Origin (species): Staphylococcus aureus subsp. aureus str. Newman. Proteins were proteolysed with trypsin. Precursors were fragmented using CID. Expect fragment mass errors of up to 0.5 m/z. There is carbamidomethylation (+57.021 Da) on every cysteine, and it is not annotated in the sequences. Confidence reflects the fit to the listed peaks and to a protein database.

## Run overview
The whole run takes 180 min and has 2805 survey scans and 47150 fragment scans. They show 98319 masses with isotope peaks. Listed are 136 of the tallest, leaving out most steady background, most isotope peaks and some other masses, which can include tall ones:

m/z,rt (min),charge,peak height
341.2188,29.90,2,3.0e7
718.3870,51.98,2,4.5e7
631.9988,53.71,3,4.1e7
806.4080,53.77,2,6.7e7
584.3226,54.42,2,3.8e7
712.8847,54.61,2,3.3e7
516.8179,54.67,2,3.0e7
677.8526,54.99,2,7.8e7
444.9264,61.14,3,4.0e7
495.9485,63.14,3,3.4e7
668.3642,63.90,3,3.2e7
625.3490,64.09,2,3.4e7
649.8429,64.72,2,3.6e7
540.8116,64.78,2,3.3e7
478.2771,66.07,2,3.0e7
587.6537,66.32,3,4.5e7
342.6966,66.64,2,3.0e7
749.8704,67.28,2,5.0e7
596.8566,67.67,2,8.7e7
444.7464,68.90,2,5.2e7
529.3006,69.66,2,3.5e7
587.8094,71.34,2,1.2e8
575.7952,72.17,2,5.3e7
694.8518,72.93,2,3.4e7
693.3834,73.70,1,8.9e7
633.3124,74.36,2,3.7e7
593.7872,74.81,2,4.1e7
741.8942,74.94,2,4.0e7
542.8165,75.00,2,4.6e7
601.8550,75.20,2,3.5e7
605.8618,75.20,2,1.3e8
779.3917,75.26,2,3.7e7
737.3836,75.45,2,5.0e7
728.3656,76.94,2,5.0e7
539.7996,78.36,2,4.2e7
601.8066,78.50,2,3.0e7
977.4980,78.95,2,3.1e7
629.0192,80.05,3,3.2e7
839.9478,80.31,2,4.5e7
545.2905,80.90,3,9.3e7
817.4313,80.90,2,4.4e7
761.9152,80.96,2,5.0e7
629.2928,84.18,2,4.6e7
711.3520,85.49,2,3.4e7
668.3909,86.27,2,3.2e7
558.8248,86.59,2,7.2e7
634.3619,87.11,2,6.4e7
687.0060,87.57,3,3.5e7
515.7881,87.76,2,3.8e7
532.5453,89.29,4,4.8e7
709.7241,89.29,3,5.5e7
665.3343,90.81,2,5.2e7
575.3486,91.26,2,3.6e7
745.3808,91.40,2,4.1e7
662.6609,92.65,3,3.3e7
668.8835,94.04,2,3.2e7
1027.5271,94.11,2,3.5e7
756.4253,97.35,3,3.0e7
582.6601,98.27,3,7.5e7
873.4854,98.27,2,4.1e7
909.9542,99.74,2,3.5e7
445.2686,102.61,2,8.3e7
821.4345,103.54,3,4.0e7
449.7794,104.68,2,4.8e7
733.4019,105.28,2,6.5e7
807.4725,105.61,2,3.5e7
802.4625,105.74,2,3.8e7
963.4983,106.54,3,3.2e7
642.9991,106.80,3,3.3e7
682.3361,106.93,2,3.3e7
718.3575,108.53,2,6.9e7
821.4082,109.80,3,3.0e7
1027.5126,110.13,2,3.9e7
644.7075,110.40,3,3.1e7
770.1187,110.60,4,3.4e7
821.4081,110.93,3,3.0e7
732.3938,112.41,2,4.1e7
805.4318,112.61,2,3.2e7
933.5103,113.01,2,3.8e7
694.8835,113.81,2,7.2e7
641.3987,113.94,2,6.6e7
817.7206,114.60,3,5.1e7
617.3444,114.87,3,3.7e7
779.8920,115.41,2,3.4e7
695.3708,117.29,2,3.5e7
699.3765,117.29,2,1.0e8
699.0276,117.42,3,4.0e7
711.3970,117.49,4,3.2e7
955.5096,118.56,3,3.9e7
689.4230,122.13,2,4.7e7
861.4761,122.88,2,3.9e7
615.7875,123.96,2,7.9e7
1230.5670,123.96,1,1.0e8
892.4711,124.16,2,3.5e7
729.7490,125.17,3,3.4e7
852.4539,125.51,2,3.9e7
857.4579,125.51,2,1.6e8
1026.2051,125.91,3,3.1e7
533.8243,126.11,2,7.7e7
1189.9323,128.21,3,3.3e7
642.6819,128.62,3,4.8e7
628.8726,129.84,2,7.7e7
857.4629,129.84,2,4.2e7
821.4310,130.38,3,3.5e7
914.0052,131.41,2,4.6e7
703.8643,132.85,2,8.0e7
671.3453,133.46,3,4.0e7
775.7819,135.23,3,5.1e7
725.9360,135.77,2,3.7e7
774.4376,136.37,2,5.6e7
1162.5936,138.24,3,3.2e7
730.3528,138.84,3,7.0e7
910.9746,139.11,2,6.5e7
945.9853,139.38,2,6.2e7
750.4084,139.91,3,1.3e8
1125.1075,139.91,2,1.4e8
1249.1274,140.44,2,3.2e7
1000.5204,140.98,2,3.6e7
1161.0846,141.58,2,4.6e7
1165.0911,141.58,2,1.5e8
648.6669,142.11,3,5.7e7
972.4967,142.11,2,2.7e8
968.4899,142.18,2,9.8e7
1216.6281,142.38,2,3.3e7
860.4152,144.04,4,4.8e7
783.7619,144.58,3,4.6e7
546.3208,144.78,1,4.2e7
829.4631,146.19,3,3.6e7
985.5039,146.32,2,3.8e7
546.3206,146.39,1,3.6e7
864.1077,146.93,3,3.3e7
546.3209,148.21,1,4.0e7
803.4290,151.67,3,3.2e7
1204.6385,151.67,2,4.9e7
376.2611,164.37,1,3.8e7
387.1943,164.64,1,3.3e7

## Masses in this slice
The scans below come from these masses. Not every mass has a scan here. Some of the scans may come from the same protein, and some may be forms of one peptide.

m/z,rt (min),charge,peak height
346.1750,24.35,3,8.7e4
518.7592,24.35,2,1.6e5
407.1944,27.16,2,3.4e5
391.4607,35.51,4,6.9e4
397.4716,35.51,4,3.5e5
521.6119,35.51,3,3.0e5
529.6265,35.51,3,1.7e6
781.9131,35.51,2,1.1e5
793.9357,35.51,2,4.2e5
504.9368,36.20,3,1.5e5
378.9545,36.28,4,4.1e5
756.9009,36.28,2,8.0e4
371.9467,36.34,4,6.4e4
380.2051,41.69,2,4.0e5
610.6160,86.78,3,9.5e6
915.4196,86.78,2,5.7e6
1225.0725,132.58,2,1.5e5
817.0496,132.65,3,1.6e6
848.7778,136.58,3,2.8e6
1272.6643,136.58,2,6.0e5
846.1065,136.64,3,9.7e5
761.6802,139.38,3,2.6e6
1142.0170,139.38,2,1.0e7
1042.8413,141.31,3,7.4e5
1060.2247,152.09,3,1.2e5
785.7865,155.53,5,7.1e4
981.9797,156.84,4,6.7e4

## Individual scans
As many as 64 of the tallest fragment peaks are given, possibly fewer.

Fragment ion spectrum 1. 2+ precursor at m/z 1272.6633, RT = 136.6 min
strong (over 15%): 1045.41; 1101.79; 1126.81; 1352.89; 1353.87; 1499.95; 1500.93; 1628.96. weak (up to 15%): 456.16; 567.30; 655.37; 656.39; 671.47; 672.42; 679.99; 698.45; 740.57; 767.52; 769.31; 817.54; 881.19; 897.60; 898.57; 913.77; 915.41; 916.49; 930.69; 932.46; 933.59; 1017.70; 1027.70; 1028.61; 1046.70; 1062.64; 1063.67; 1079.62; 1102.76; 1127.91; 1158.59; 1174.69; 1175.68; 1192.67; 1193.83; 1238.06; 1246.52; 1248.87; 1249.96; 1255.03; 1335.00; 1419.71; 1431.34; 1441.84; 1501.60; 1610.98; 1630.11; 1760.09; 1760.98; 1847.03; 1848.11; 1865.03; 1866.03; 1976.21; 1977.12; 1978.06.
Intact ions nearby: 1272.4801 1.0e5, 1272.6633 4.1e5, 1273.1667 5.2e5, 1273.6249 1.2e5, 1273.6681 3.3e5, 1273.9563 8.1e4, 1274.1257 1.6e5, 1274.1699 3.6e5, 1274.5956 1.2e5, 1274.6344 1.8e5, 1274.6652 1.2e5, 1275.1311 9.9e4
Sequence: NDIILESMEFPEPVIHLSVEPK[+8.0142]
Reliability: secure, 99%
Protein: Elongation factor G (fusA, P68790)
Assignments: 567.30 [y5], 817.54 [y7], 930.69 [y8], 1126.81 [y10], 1352.89 [y12], 1499.95 [y13], 1628.96 [y14], 1760.09 [y15], 1847.03 [y16], 1976.21 [y17], 1101.79 [y19++], 698.45 [b6], 916.49 [b8], 1192.67 [b10], 1865.03 [b16], 1978.06 [b17], 1610.98 [y14-H2O], 767.52 [b7-H2O], 898.57 [b8-H2O], 1027.70 [b9-H2O], 1028.61 [b9-NH3], 1174.69 [b10-H2O], 1175.68 [b10-NH3], 1017.70 [a9], 1045.41 [y18++ or b9], 1127.91 [y10 iso1], 1193.83 [b10 iso1], 1353.87 [y12 iso1], 1500.93 [y13 iso1], 1630.11 [y14 iso1], 1760.98 [y15 iso1], 1848.11 [y16 iso1], 1866.03 [b16 iso1]

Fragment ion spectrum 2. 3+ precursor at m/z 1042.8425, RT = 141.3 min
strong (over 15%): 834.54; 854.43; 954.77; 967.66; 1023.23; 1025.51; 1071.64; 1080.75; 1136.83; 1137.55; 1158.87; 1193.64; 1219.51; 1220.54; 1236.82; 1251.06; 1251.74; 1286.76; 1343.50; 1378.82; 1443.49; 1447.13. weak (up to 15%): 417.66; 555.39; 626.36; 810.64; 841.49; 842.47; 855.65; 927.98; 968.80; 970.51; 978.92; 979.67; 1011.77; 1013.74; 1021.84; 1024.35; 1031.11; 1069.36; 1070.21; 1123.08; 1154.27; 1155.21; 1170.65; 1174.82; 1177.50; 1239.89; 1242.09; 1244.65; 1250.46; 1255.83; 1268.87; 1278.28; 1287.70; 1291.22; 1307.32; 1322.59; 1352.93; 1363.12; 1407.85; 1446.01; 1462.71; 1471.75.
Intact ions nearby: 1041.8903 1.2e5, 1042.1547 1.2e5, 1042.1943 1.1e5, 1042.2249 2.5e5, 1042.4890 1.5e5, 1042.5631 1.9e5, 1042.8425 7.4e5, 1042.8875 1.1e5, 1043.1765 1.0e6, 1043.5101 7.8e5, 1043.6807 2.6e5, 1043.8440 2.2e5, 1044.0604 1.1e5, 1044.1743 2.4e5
Sequence: AAVEAIADLIDSSELNEDYCIPGPFDK[+8.0142]R[+10.0083]
Reliability: probable, 90%
Protein: NADP-dependent malic enzyme, malate dehydrogenase (maeB, A0A0H3K8Z1)
Assignments: 834.54 [y7], 979.67 [y16++], 1023.23 [y17++], 1080.75 [y18++], 1136.83 [y19++], 1193.64 [y20++], 1251.06 [y21++], 1286.76 [y22++], 1343.50 [y23++], 1378.82 [y24++], 1443.49 [y25++], 555.39 [b6], 626.36 [b7], 854.43 [b9], 967.66 [b10], 1471.75 [b27++], 1462.71 [b27-H2O++], 968.80 [b10 iso1]

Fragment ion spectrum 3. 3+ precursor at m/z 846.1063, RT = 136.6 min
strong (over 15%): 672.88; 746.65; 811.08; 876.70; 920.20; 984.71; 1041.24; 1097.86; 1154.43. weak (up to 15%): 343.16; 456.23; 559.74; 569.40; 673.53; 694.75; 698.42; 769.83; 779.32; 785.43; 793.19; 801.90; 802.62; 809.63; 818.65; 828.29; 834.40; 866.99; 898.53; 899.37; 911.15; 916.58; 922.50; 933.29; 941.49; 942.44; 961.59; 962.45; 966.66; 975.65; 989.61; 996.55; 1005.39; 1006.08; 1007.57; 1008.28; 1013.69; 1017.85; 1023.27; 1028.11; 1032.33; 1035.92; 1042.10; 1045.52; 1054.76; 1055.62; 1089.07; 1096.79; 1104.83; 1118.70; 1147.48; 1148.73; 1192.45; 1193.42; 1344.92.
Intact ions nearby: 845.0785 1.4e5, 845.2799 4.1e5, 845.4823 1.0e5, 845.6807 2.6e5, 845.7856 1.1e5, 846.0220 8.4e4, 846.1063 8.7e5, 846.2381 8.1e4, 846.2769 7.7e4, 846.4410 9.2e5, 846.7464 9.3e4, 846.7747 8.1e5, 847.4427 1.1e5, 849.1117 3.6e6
Relative to scan 1, the neutral mass is about 8.01 Da lighter. Shared peaks include scan 1's b6, b8 and b10. Shifted by that mass, divided by the ion's charge: scan 1's y7 to 809.63, y8 to 922.50, y10 to 1118.70, y12 to 1344.92, y19++ to 1097.86.
Sequence: NDIILESMEFPEPVIHLSVEPK
Reliability: secure, 99%
Protein: Elongation factor G (fusA, P68790)
Assignments: 809.63 [y7], 922.50 [y8], 1118.70 [y10], 1344.92 [y12], 672.88 [y12++], 746.65 [y13++], 811.08 [y14++], 876.70 [y15++], 920.20 [y16++], 984.71 [y17++], 1041.24 [y18++], 1097.86 [y19++], 1154.43 [y20++], 343.16 [b3], 456.23 [b4], 569.40 [b5], 698.42 [b6], 785.43 [b7], 916.58 [b8], 1045.52 [b9], 1192.45 [b10], 989.61 [b17++], 898.53 [b8-H2O], 1193.42 [b10 iso1]

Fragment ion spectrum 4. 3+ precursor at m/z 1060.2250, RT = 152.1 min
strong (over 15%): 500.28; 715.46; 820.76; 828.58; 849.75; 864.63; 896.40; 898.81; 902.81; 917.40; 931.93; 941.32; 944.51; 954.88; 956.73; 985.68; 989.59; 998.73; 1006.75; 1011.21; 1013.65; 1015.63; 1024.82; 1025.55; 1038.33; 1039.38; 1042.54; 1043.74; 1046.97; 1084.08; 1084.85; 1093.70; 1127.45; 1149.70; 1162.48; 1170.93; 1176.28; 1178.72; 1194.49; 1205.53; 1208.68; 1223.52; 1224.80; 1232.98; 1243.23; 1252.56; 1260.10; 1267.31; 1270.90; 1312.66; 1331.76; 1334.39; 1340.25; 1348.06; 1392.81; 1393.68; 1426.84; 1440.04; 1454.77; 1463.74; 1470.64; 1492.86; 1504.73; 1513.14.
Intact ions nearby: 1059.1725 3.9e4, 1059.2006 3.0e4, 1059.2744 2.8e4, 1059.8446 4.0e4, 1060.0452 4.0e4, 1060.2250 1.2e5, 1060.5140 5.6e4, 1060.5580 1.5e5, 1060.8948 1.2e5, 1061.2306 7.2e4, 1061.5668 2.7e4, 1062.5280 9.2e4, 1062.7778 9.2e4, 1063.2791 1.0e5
Sequence: IEGSLEEVVK[+8.0142]DADVFIGVSVANALSQDMVK[+8.0142]
Reliability: secure, 99%
Protein: NADP-dependent malic enzyme, malate dehydrogenase (maeB, A0A0H3K8Z1)
Assignments: 715.46 [y6], 828.58 [y7], 1013.65 [y9], 1084.85 [y10], 1270.90 [y12], 1426.84 [y14], 931.93 [y26+++], 956.73 [b9], 1393.68 [b13], 1492.86 [b14], 820.76 [b15++], 998.73 [b19++], 1176.28 [b23++], 1232.98 [b24++], 1513.14 [b29++], 1039.38 [b20-H2O++], 500.28 [y4 or b5], 1340.25 [y25++ or b26++]

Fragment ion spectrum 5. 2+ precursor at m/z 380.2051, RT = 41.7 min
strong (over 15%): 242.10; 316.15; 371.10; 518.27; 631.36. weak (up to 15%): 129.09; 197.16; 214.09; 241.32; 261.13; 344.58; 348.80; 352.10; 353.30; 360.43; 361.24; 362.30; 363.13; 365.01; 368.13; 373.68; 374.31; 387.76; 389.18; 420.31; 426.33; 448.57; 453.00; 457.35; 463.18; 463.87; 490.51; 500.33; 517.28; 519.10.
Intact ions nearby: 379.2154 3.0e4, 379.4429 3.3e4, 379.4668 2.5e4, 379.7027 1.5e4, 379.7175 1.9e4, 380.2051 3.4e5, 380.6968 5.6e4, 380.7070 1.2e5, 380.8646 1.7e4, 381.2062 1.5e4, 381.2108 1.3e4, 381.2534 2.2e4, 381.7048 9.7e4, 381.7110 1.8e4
Sequence: GAIFEGR[+10.0083]
Reliability: secure, 99%
Protein: NADP-dependent malic enzyme, malate dehydrogenase (maeB, A0A0H3K8Z1)
Assignments: 518.27 [y4], 631.36 [y5], 316.15 [y5++], 129.09 [b2], 389.18 [b4], 214.09 [a3], 361.24 [a4], 242.10 [y2 or b3], 519.10 [y4 iso1]

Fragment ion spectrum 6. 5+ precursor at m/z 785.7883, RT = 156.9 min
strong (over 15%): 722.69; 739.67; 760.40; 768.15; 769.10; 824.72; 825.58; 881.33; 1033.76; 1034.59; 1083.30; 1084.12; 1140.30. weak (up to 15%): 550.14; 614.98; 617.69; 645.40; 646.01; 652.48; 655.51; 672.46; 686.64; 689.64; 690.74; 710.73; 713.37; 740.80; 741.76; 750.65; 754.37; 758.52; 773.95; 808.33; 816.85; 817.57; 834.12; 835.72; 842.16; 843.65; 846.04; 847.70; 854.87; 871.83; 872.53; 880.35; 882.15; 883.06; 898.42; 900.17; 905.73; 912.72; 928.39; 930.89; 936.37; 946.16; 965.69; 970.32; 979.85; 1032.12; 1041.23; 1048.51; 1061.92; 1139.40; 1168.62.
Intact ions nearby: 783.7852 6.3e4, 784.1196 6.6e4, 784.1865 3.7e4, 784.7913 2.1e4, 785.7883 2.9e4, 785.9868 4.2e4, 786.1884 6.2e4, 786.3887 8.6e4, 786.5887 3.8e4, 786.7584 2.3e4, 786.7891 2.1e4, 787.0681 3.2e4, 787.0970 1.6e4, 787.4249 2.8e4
Sequence: LQEEDPTFHAHTDEETGQVIIGGMGELHLDILVDR[+10.0083]
Reliability: probable, 85%
Alternative assignments: other [outside chance, 15%]
Protein: Elongation factor G (fusA, P68790)
Assignments: 739.67 [y13++], 768.15 [y14++], 824.72 [y15++], 930.89 [y17++], 1168.62 [b10], 1033.76 [b18++], 689.64 [b18+++], 1083.30 [b19++], 722.69 [b19+++], 1139.40 [b20++], 760.40 [b20+++], 881.33 [y16++ or b15-H2O++]

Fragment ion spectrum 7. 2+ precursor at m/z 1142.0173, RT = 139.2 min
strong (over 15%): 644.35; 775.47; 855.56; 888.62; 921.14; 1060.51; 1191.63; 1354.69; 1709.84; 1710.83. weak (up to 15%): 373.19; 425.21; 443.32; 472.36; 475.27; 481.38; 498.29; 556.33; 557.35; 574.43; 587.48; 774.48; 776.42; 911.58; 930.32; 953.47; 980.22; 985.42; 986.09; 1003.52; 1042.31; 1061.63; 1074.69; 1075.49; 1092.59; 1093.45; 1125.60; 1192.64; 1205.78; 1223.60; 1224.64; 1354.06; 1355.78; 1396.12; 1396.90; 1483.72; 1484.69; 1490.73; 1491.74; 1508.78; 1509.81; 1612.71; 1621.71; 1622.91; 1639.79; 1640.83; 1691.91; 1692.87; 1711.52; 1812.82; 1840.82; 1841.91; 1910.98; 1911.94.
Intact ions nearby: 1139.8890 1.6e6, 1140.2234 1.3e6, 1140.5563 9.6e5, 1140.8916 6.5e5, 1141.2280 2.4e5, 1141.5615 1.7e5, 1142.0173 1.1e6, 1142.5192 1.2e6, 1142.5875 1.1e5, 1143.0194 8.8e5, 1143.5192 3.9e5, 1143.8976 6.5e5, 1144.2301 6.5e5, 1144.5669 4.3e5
Sequence: VTIEMPEEYMGDIMGDVTSR[+10.0083]
Reliability: secure, 99%
Protein: Elongation factor G (fusA, P68790)
Assignments: 373.19 [y3], 472.36 [y4], 587.48 [y5], 644.35 [y6], 775.47 [y7], 888.62 [y8], 1003.52 [y9], 1060.51 [y10], 1191.63 [y11], 1354.69 [y12], 1483.72 [y13], 1612.71 [y14], 1709.84 [y15], 855.56 [y15++], 1840.82 [y16], 921.14 [y16++], 1042.31 [y18++], 443.32 [b4], 574.43 [b5], 1092.59 [b9], 1223.60 [b10], 1508.78 [b13], 1639.79 [b14], 1910.98 [b17], 1691.91 [y15-H2O], 425.21 [b4-H2O], 556.33 [b5-H2O], 911.58 [b8-H2O], 1074.69 [b9-H2O], 1490.73 [b13-H2O], 1491.74 [b13-NH3], 1621.71 [b14-H2O], 776.42 [y7 iso1], 1061.63 [y10 iso1], 1075.49 [b9-H2O iso1], 1093.45 [b9 iso1], 1192.64 [y11 iso1], 1224.64 [b10 iso1], 1355.78 [y12 iso1], 1484.69 [y13 iso1], 1509.81 [b13 iso1], 1640.83 [b14 iso1], 1710.83 [y15 iso1], 1841.91 [y16 iso1], 1911.94 [b17 iso1]

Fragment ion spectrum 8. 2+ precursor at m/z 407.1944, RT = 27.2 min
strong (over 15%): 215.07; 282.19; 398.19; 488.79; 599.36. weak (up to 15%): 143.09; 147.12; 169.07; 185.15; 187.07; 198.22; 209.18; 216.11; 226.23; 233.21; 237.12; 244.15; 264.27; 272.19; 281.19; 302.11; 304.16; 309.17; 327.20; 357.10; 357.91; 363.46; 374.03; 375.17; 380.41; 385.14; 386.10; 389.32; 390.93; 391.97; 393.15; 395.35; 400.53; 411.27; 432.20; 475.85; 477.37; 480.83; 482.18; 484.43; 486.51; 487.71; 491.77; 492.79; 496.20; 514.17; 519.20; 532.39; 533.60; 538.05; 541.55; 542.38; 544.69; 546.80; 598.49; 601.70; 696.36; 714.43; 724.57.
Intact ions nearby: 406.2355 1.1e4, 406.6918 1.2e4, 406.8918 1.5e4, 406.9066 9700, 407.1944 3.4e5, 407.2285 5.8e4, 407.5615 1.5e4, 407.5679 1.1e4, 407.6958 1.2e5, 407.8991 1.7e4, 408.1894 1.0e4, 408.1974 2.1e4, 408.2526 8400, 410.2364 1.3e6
Sequence: VDGMEPR[+10.0083]
Reliability: secure, 99%
Protein: Elongation factor G (fusA, P68790)
Assignments: 282.19 [y2], 411.27 [y3], 542.38 [y4], 599.36 [y5], 714.43 [y6], 215.07 [b2], 272.19 [b3], 532.39 [b5], 696.36 [y6-H2O], 385.14 [b4-H2O], 514.17 [b5-H2O], 187.07 [a2], 244.15 [a3], 398.19 [p-H2O++], 386.10 [b4-H2O iso1]

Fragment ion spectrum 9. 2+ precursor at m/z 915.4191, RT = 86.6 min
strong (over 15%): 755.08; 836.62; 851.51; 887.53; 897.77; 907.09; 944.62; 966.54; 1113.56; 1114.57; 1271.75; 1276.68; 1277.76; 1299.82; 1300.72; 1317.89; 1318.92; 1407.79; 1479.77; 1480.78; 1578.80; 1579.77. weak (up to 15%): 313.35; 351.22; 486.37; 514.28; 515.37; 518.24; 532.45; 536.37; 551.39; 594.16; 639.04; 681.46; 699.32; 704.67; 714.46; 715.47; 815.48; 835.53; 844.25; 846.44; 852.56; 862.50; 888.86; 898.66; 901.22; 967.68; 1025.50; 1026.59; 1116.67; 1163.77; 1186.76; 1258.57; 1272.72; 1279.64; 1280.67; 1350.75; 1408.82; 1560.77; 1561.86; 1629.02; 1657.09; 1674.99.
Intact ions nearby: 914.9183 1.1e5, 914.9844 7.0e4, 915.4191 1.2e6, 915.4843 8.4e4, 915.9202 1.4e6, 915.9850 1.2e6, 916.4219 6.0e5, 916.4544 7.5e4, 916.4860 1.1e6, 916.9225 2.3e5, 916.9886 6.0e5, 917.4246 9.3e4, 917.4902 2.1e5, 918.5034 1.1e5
Sequence: GTYTMYFDHYAEVPK[+8.0142]
Reliability: secure, 99%
Protein: Elongation factor G (fusA, P68790)
Assignments: 351.22 [y3], 551.39 [y5], 714.46 [y6], 851.51 [y7], 966.54 [y8], 1113.56 [y9], 1276.68 [y10], 639.04 [y10++], 1407.79 [y11], 704.67 [y11++], 755.08 [y12++], 836.62 [y13++], 1116.67 [b9], 1279.64 [b10], 1350.75 [b11], 1479.77 [b12], 1578.80 [b13], 1258.57 [y10-H2O], 536.37 [b5-H2O], 699.32 [b6-H2O], 846.44 [b7-H2O], 1560.77 [b13-H2O], 852.56 [y7 iso1], 967.68 [y8 iso1], 1114.57 [y9 iso1], 1277.76 [y10 iso1], 1280.67 [b10 iso1], 1408.82 [y11 iso1], 1480.78 [b12 iso1], 1579.77 [b13 iso1]

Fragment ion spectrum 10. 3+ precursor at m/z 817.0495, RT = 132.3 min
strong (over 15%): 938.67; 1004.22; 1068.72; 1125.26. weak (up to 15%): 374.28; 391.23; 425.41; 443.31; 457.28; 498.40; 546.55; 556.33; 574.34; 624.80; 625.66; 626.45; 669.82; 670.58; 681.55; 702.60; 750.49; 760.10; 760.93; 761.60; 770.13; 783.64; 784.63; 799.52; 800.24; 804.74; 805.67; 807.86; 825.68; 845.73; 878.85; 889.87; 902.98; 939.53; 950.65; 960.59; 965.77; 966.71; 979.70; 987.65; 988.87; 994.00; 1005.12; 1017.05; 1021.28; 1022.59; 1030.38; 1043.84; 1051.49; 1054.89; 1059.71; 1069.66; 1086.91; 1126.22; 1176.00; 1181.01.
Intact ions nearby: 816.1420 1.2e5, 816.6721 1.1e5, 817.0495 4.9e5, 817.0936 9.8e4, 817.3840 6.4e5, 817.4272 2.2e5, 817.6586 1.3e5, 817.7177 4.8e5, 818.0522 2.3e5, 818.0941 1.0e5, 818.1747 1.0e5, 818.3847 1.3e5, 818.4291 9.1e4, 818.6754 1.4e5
Compared with scan 7, this peptide measures about 166.11 Da heavier. The peaks in common include that scan's b4 and b5. Moved by the same mass, divided by the ion's charge: that scan's y15++ to 938.67 (y16++ here), y16++ to 1004.22 (y17++ here), y18++ to 1125.26 (y19++ here).
Sequence: VTIEMPEEYMGDIMGDVTSR[+10.0083]R[+10.0083]
Reliability: probable, 90%
Protein: Elongation factor G (fusA, P68790)
Assignments: 889.87 [y15++], 938.67 [y16++], 1004.22 [y17++], 669.82 [y17+++], 1068.72 [y18++], 1125.26 [y19++], 750.49 [y19+++], 443.31 [b4], 574.34 [b5], 556.33 [b5-H2O]

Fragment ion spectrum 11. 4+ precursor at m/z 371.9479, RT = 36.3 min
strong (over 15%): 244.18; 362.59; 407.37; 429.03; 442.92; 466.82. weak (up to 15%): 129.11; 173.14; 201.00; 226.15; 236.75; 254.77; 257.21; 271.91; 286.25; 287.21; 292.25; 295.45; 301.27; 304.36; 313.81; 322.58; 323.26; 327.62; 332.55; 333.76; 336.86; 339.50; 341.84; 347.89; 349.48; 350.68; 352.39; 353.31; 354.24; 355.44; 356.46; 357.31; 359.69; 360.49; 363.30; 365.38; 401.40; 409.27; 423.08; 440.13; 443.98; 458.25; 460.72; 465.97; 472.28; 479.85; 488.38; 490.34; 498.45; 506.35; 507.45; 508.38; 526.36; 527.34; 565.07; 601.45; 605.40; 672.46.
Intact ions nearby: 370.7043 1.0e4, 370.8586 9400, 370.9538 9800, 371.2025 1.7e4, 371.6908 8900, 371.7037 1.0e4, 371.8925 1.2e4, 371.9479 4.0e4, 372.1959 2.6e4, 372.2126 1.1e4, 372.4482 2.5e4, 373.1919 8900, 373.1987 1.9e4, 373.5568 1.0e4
Sequence: SLRDEALEMHKR
Reliability: secure, 99%
Protein: NADP-dependent malic enzyme, malate dehydrogenase (maeB, A0A0H3K8Z1)
Assignments: 407.37 [y6++], 442.92 [y7++], 429.03 [y10+++], 466.82 [y11+++], 472.28 [b4], 672.46 [b6], 173.14 [a2], 423.08 [y10-H2O+++ or y3-NH3]

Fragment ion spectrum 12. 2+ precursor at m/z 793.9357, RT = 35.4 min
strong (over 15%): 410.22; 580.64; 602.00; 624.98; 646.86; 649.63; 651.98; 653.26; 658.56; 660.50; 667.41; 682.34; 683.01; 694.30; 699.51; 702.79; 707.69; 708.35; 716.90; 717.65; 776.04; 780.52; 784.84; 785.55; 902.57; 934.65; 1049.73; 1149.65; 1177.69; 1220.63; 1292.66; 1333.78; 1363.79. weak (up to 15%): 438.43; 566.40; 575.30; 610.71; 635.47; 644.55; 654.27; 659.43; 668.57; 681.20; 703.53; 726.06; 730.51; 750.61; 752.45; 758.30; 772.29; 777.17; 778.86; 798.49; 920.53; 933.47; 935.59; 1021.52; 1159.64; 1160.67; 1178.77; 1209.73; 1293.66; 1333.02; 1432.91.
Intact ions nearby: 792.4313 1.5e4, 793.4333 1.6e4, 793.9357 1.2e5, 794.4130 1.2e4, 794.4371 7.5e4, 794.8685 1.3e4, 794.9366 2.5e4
Sequence: SK[+8.0142]ADQDK[+8.0142]MTQALVK[+8.0142]
Reliability: secure, 99%
Protein: Elongation factor G (fusA, P68790)
Assignments: 438.43 [y4], 566.40 [y5], 667.41 [y6], 798.49 [y7], 934.65 [y8], 1049.73 [y9], 1177.69 [y10], 1292.66 [y11], 646.86 [y11++], 1363.79 [y12], 682.34 [y12++], 750.61 [y13++], 410.22 [b4], 653.26 [b6], 920.53 [b8], 1021.52 [b9], 1149.65 [b10], 1220.63 [b11], 1333.78 [b12], 1432.91 [b13], 716.90 [b13++], 780.52 [y7-H2O], 1159.64 [y10-H2O], 1160.67 [y10-NH3], 784.84 [p-H2O++], 654.27 [b6 iso1], 668.57 [y6 iso1], 935.59 [y8 iso1], 1178.77 [y10 iso1], 1293.66 [y11 iso1]

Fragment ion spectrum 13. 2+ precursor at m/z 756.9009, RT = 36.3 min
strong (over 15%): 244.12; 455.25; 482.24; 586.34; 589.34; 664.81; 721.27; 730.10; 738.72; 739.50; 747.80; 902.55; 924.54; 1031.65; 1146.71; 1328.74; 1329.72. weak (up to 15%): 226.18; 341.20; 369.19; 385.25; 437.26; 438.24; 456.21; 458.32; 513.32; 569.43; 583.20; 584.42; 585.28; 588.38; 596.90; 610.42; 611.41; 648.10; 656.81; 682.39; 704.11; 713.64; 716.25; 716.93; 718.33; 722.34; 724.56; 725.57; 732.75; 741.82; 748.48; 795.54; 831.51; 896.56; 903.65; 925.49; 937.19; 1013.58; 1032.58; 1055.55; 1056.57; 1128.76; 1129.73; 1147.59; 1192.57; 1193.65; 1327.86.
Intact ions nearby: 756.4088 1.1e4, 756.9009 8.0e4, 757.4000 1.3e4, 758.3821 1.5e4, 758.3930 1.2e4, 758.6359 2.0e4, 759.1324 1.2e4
Sequence: SLR[+10.0083]DEALEMHK[+8.0142]R[+10.0083]
Reliability: secure, 99%
Protein: NADP-dependent malic enzyme, malate dehydrogenase (maeB, A0A0H3K8Z1)
Assignments: 458.32 [y3], 589.34 [y4], 718.33 [y5], 831.51 [y6], 902.55 [y7], 1031.65 [y8], 1146.71 [y9], 713.64 [y11++], 482.24 [b4], 611.41 [b5], 682.39 [b6], 795.54 [b7], 924.54 [b8], 1055.55 [b9], 1192.57 [b10], 1328.74 [b11], 664.81 [b11++], 1013.58 [y8-H2O], 1128.76 [y9-H2O], 896.56 [a8], 747.80 [p-H2O++], 903.65 [y7 iso1], 925.49 [b8 iso1], 1032.58 [y8 iso1], 1056.57 [b9 iso1], 1129.73 [y9-H2O iso1], 1147.59 [y9 iso1], 1193.65 [b10 iso1], 1329.72 [b11 iso1]

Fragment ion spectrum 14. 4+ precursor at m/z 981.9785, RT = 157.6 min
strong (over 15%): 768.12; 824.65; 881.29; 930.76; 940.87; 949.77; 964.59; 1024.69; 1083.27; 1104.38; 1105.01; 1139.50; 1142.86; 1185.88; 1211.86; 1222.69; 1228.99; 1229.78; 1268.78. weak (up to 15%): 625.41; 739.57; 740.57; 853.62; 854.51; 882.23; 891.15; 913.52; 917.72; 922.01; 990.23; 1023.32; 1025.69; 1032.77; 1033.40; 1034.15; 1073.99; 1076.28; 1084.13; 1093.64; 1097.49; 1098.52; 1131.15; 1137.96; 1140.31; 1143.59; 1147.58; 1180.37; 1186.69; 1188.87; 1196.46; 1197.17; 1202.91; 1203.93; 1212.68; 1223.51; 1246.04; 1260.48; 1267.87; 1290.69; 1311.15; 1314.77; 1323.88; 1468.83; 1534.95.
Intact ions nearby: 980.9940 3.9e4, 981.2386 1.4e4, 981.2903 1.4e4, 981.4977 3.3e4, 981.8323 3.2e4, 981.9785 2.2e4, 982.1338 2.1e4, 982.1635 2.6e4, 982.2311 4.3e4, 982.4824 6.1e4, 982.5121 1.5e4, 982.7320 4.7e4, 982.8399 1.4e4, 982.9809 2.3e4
The same neutral mass as scan 6, at another charge. Shared peaks include that scan's b18++, b19++, b20++, y13++, y14++, y15++ and y17++.
Sequence: LQEEDPTFHAHTDEETGQVIIGGMGELHLDILVDR[+10.0083]
Reliability: secure, 99%
Protein: Elongation factor G (fusA, P68790)
Assignments: 625.41 [y5], 740.57 [y6], 853.62 [y7], 739.57 [y13++], 1534.95 [y14], 768.12 [y14++], 824.65 [y15++], 930.76 [y17++], 1023.32 [y19++], 1137.96 [y21++], 1202.91 [y22++], 1260.48 [y23++], 1311.15 [y24++], 1104.38 [y30+++], 1142.86 [y31+++], 1185.88 [y32+++], 1228.99 [y33+++], 1097.49 [b9], 940.87 [b16++], 1033.40 [b18++], 1083.27 [b19++], 1139.50 [b20++], 1196.46 [b21++], 1073.99 [y20++ or b19-H2O++], 854.51 [y7 iso1]

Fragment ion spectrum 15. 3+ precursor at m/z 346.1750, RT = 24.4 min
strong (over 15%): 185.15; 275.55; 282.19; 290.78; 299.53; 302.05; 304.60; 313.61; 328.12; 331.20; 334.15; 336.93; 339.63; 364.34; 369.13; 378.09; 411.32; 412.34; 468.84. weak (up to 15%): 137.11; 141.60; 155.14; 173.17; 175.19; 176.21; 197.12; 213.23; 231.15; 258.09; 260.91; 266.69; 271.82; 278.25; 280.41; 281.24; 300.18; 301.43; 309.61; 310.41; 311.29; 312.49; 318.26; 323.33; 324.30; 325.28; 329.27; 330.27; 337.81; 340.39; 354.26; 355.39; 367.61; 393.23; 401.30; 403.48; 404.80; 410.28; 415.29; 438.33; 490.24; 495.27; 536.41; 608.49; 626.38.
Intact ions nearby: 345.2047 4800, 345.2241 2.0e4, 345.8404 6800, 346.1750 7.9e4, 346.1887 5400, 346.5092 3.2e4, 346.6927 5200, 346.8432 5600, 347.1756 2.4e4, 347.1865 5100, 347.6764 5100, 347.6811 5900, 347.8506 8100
Against scan 8, the neutral mass is about 223.13 Da heavier. The peaks in common include that scan's y2 and y3. Shifted by that mass: scan 8's b2 to 438.33 (b4 here), b3 to 495.27 (b5 here).
Sequence: GR[+10.0083]VDGMEPR[+10.0083]
Reliability: secure, 99%
Protein: Elongation factor G (fusA, P68790)
Assignments: 185.15 [y1], 282.19 [y2], 411.32 [y3], 271.82 [y4++], 300.18 [y5++], 490.24 [y8++], 323.33 [b3], 438.33 [b4], 495.27 [b5], 626.38 [b6], 313.61 [b6++], 378.09 [b7++], 393.23 [y3-H2O]

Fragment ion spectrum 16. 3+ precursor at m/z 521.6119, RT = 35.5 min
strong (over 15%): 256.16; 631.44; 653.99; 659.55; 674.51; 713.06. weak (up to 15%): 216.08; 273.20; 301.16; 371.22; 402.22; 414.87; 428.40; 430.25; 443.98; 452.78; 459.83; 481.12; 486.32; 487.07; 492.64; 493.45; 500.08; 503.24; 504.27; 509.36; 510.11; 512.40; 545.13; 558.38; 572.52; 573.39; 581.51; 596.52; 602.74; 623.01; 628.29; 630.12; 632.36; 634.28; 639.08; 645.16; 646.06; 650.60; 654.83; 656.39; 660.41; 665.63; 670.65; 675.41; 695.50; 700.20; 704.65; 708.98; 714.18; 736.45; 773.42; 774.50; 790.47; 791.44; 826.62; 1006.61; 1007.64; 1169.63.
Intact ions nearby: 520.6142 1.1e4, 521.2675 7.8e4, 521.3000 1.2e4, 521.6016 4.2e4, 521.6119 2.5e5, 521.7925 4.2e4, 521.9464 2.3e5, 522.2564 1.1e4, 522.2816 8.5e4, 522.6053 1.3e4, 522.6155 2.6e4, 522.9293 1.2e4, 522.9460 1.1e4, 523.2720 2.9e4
Sequence: SKADQDKMTQALVK
Reliability: secure, 99%
Protein: Elongation factor G (fusA, P68790)
Assignments: 558.38 [y5], 790.47 [y7], 459.83 [y8++], 581.51 [y10++], 639.08 [y11++], 674.51 [y12++], 216.08 [b2], 402.22 [b4], 645.16 [b6], 773.42 [b7], 452.78 [b8++], 503.24 [b9++], 602.74 [b11++], 708.98 [b13++], 572.52 [y10-H2O++], 659.55 [b12++ or y6], 646.06 [b6 iso1], 774.50 [b7 iso1], 791.44 [y7 iso1]

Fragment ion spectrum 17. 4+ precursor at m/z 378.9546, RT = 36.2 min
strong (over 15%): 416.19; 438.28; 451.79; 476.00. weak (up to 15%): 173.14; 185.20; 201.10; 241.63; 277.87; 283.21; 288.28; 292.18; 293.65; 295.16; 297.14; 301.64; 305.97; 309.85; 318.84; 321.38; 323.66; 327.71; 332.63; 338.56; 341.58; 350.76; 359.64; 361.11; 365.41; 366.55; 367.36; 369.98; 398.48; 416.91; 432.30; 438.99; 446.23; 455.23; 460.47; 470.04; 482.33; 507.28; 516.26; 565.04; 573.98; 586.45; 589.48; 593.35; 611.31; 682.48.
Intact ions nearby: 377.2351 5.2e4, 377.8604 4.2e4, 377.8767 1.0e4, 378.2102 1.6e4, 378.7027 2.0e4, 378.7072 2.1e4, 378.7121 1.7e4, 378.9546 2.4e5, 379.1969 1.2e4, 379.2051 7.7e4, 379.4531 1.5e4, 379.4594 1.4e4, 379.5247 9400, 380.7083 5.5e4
Sequence: SLR[+10.0083]DEALEMHK[+8.0142]R[+10.0083]
Reliability: secure, 99%
Protein: NADP-dependent malic enzyme, malate dehydrogenase (maeB, A0A0H3K8Z1)
Assignments: 359.64 [y5++], 416.19 [y6++], 451.79 [y7++], 516.26 [y8++], 438.28 [y10+++], 476.00 [y11+++], 201.10 [b2], 367.36 [b3], 611.31 [b5], 432.30 [y10-H2O+++], 173.14 [a2]

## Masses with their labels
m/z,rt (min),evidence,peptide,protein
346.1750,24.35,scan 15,GR[+10.0083]VDGMEPR[+10.0083],fusA
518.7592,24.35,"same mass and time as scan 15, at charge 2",GR[+10.0083]VDGMEPR[+10.0083],fusA
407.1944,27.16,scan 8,VDGMEPR[+10.0083],fusA
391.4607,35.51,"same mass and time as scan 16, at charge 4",SKADQDKMTQALVK,fusA
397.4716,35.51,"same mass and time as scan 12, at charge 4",SK[+8.0142]ADQDK[+8.0142]MTQALVK[+8.0142],fusA
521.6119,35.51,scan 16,SKADQDKMTQALVK,fusA
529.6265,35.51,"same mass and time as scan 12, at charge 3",SK[+8.0142]ADQDK[+8.0142]MTQALVK[+8.0142],fusA
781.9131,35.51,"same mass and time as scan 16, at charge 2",SKADQDKMTQALVK,fusA
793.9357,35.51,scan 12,SK[+8.0142]ADQDK[+8.0142]MTQALVK[+8.0142],fusA
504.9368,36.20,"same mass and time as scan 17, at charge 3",SLR[+10.0083]DEALEMHK[+8.0142]R[+10.0083],maeB
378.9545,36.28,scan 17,SLR[+10.0083]DEALEMHK[+8.0142]R[+10.0083],maeB
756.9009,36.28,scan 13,SLR[+10.0083]DEALEMHK[+8.0142]R[+10.0083],maeB
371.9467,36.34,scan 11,SLRDEALEMHKR,maeB
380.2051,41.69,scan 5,GAIFEGR[+10.0083],maeB
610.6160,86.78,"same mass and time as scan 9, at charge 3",GTYTMYFDHYAEVPK[+8.0142],fusA
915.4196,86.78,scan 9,GTYTMYFDHYAEVPK[+8.0142],fusA
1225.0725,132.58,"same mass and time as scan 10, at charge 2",VTIEMPEEYMGDIMGDVTSR[+10.0083]R[+10.0083],fusA
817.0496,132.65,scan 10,VTIEMPEEYMGDIMGDVTSR[+10.0083]R[+10.0083],fusA
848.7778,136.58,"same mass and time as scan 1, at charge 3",NDIILESMEFPEPVIHLSVEPK[+8.0142],fusA
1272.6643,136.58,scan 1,NDIILESMEFPEPVIHLSVEPK[+8.0142],fusA
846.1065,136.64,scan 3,NDIILESMEFPEPVIHLSVEPK,fusA
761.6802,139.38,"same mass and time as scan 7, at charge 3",VTIEMPEEYMGDIMGDVTSR[+10.0083],fusA
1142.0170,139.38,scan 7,VTIEMPEEYMGDIMGDVTSR[+10.0083],fusA
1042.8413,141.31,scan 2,AAVEAIADLIDSSELNEDYCIPGPFDK[+8.0142]R[+10.0083],maeB
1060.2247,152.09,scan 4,IEGSLEEVVK[+8.0142]DADVFIGVSVANALSQDMVK[+8.0142],maeB
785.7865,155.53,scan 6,LQEEDPTFHAHTDEETGQVIIGGMGELHLDILVDR[+10.0083],fusA
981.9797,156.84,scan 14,LQEEDPTFHAHTDEETGQVIIGGMGELHLDILVDR[+10.0083],fusA

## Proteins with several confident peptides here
- Scans 1, 3, 6, 7, 8, 9, 10, 12, 14, 15 and 16: 8 peptides of Elongation factor G (fusA, P68790). These scans cover residues 394-464, 607-636 and 666-680 of its 693 residues.
- Scans 2, 4, 5, 11, 13 and 17: 4 peptides of NADP-dependent malic enzyme, malate dehydrogenase (maeB, A0A0H3K8Z1). These scans cover residues 2-13, 218-224, 244-273 and 343-370 of its 409 residues.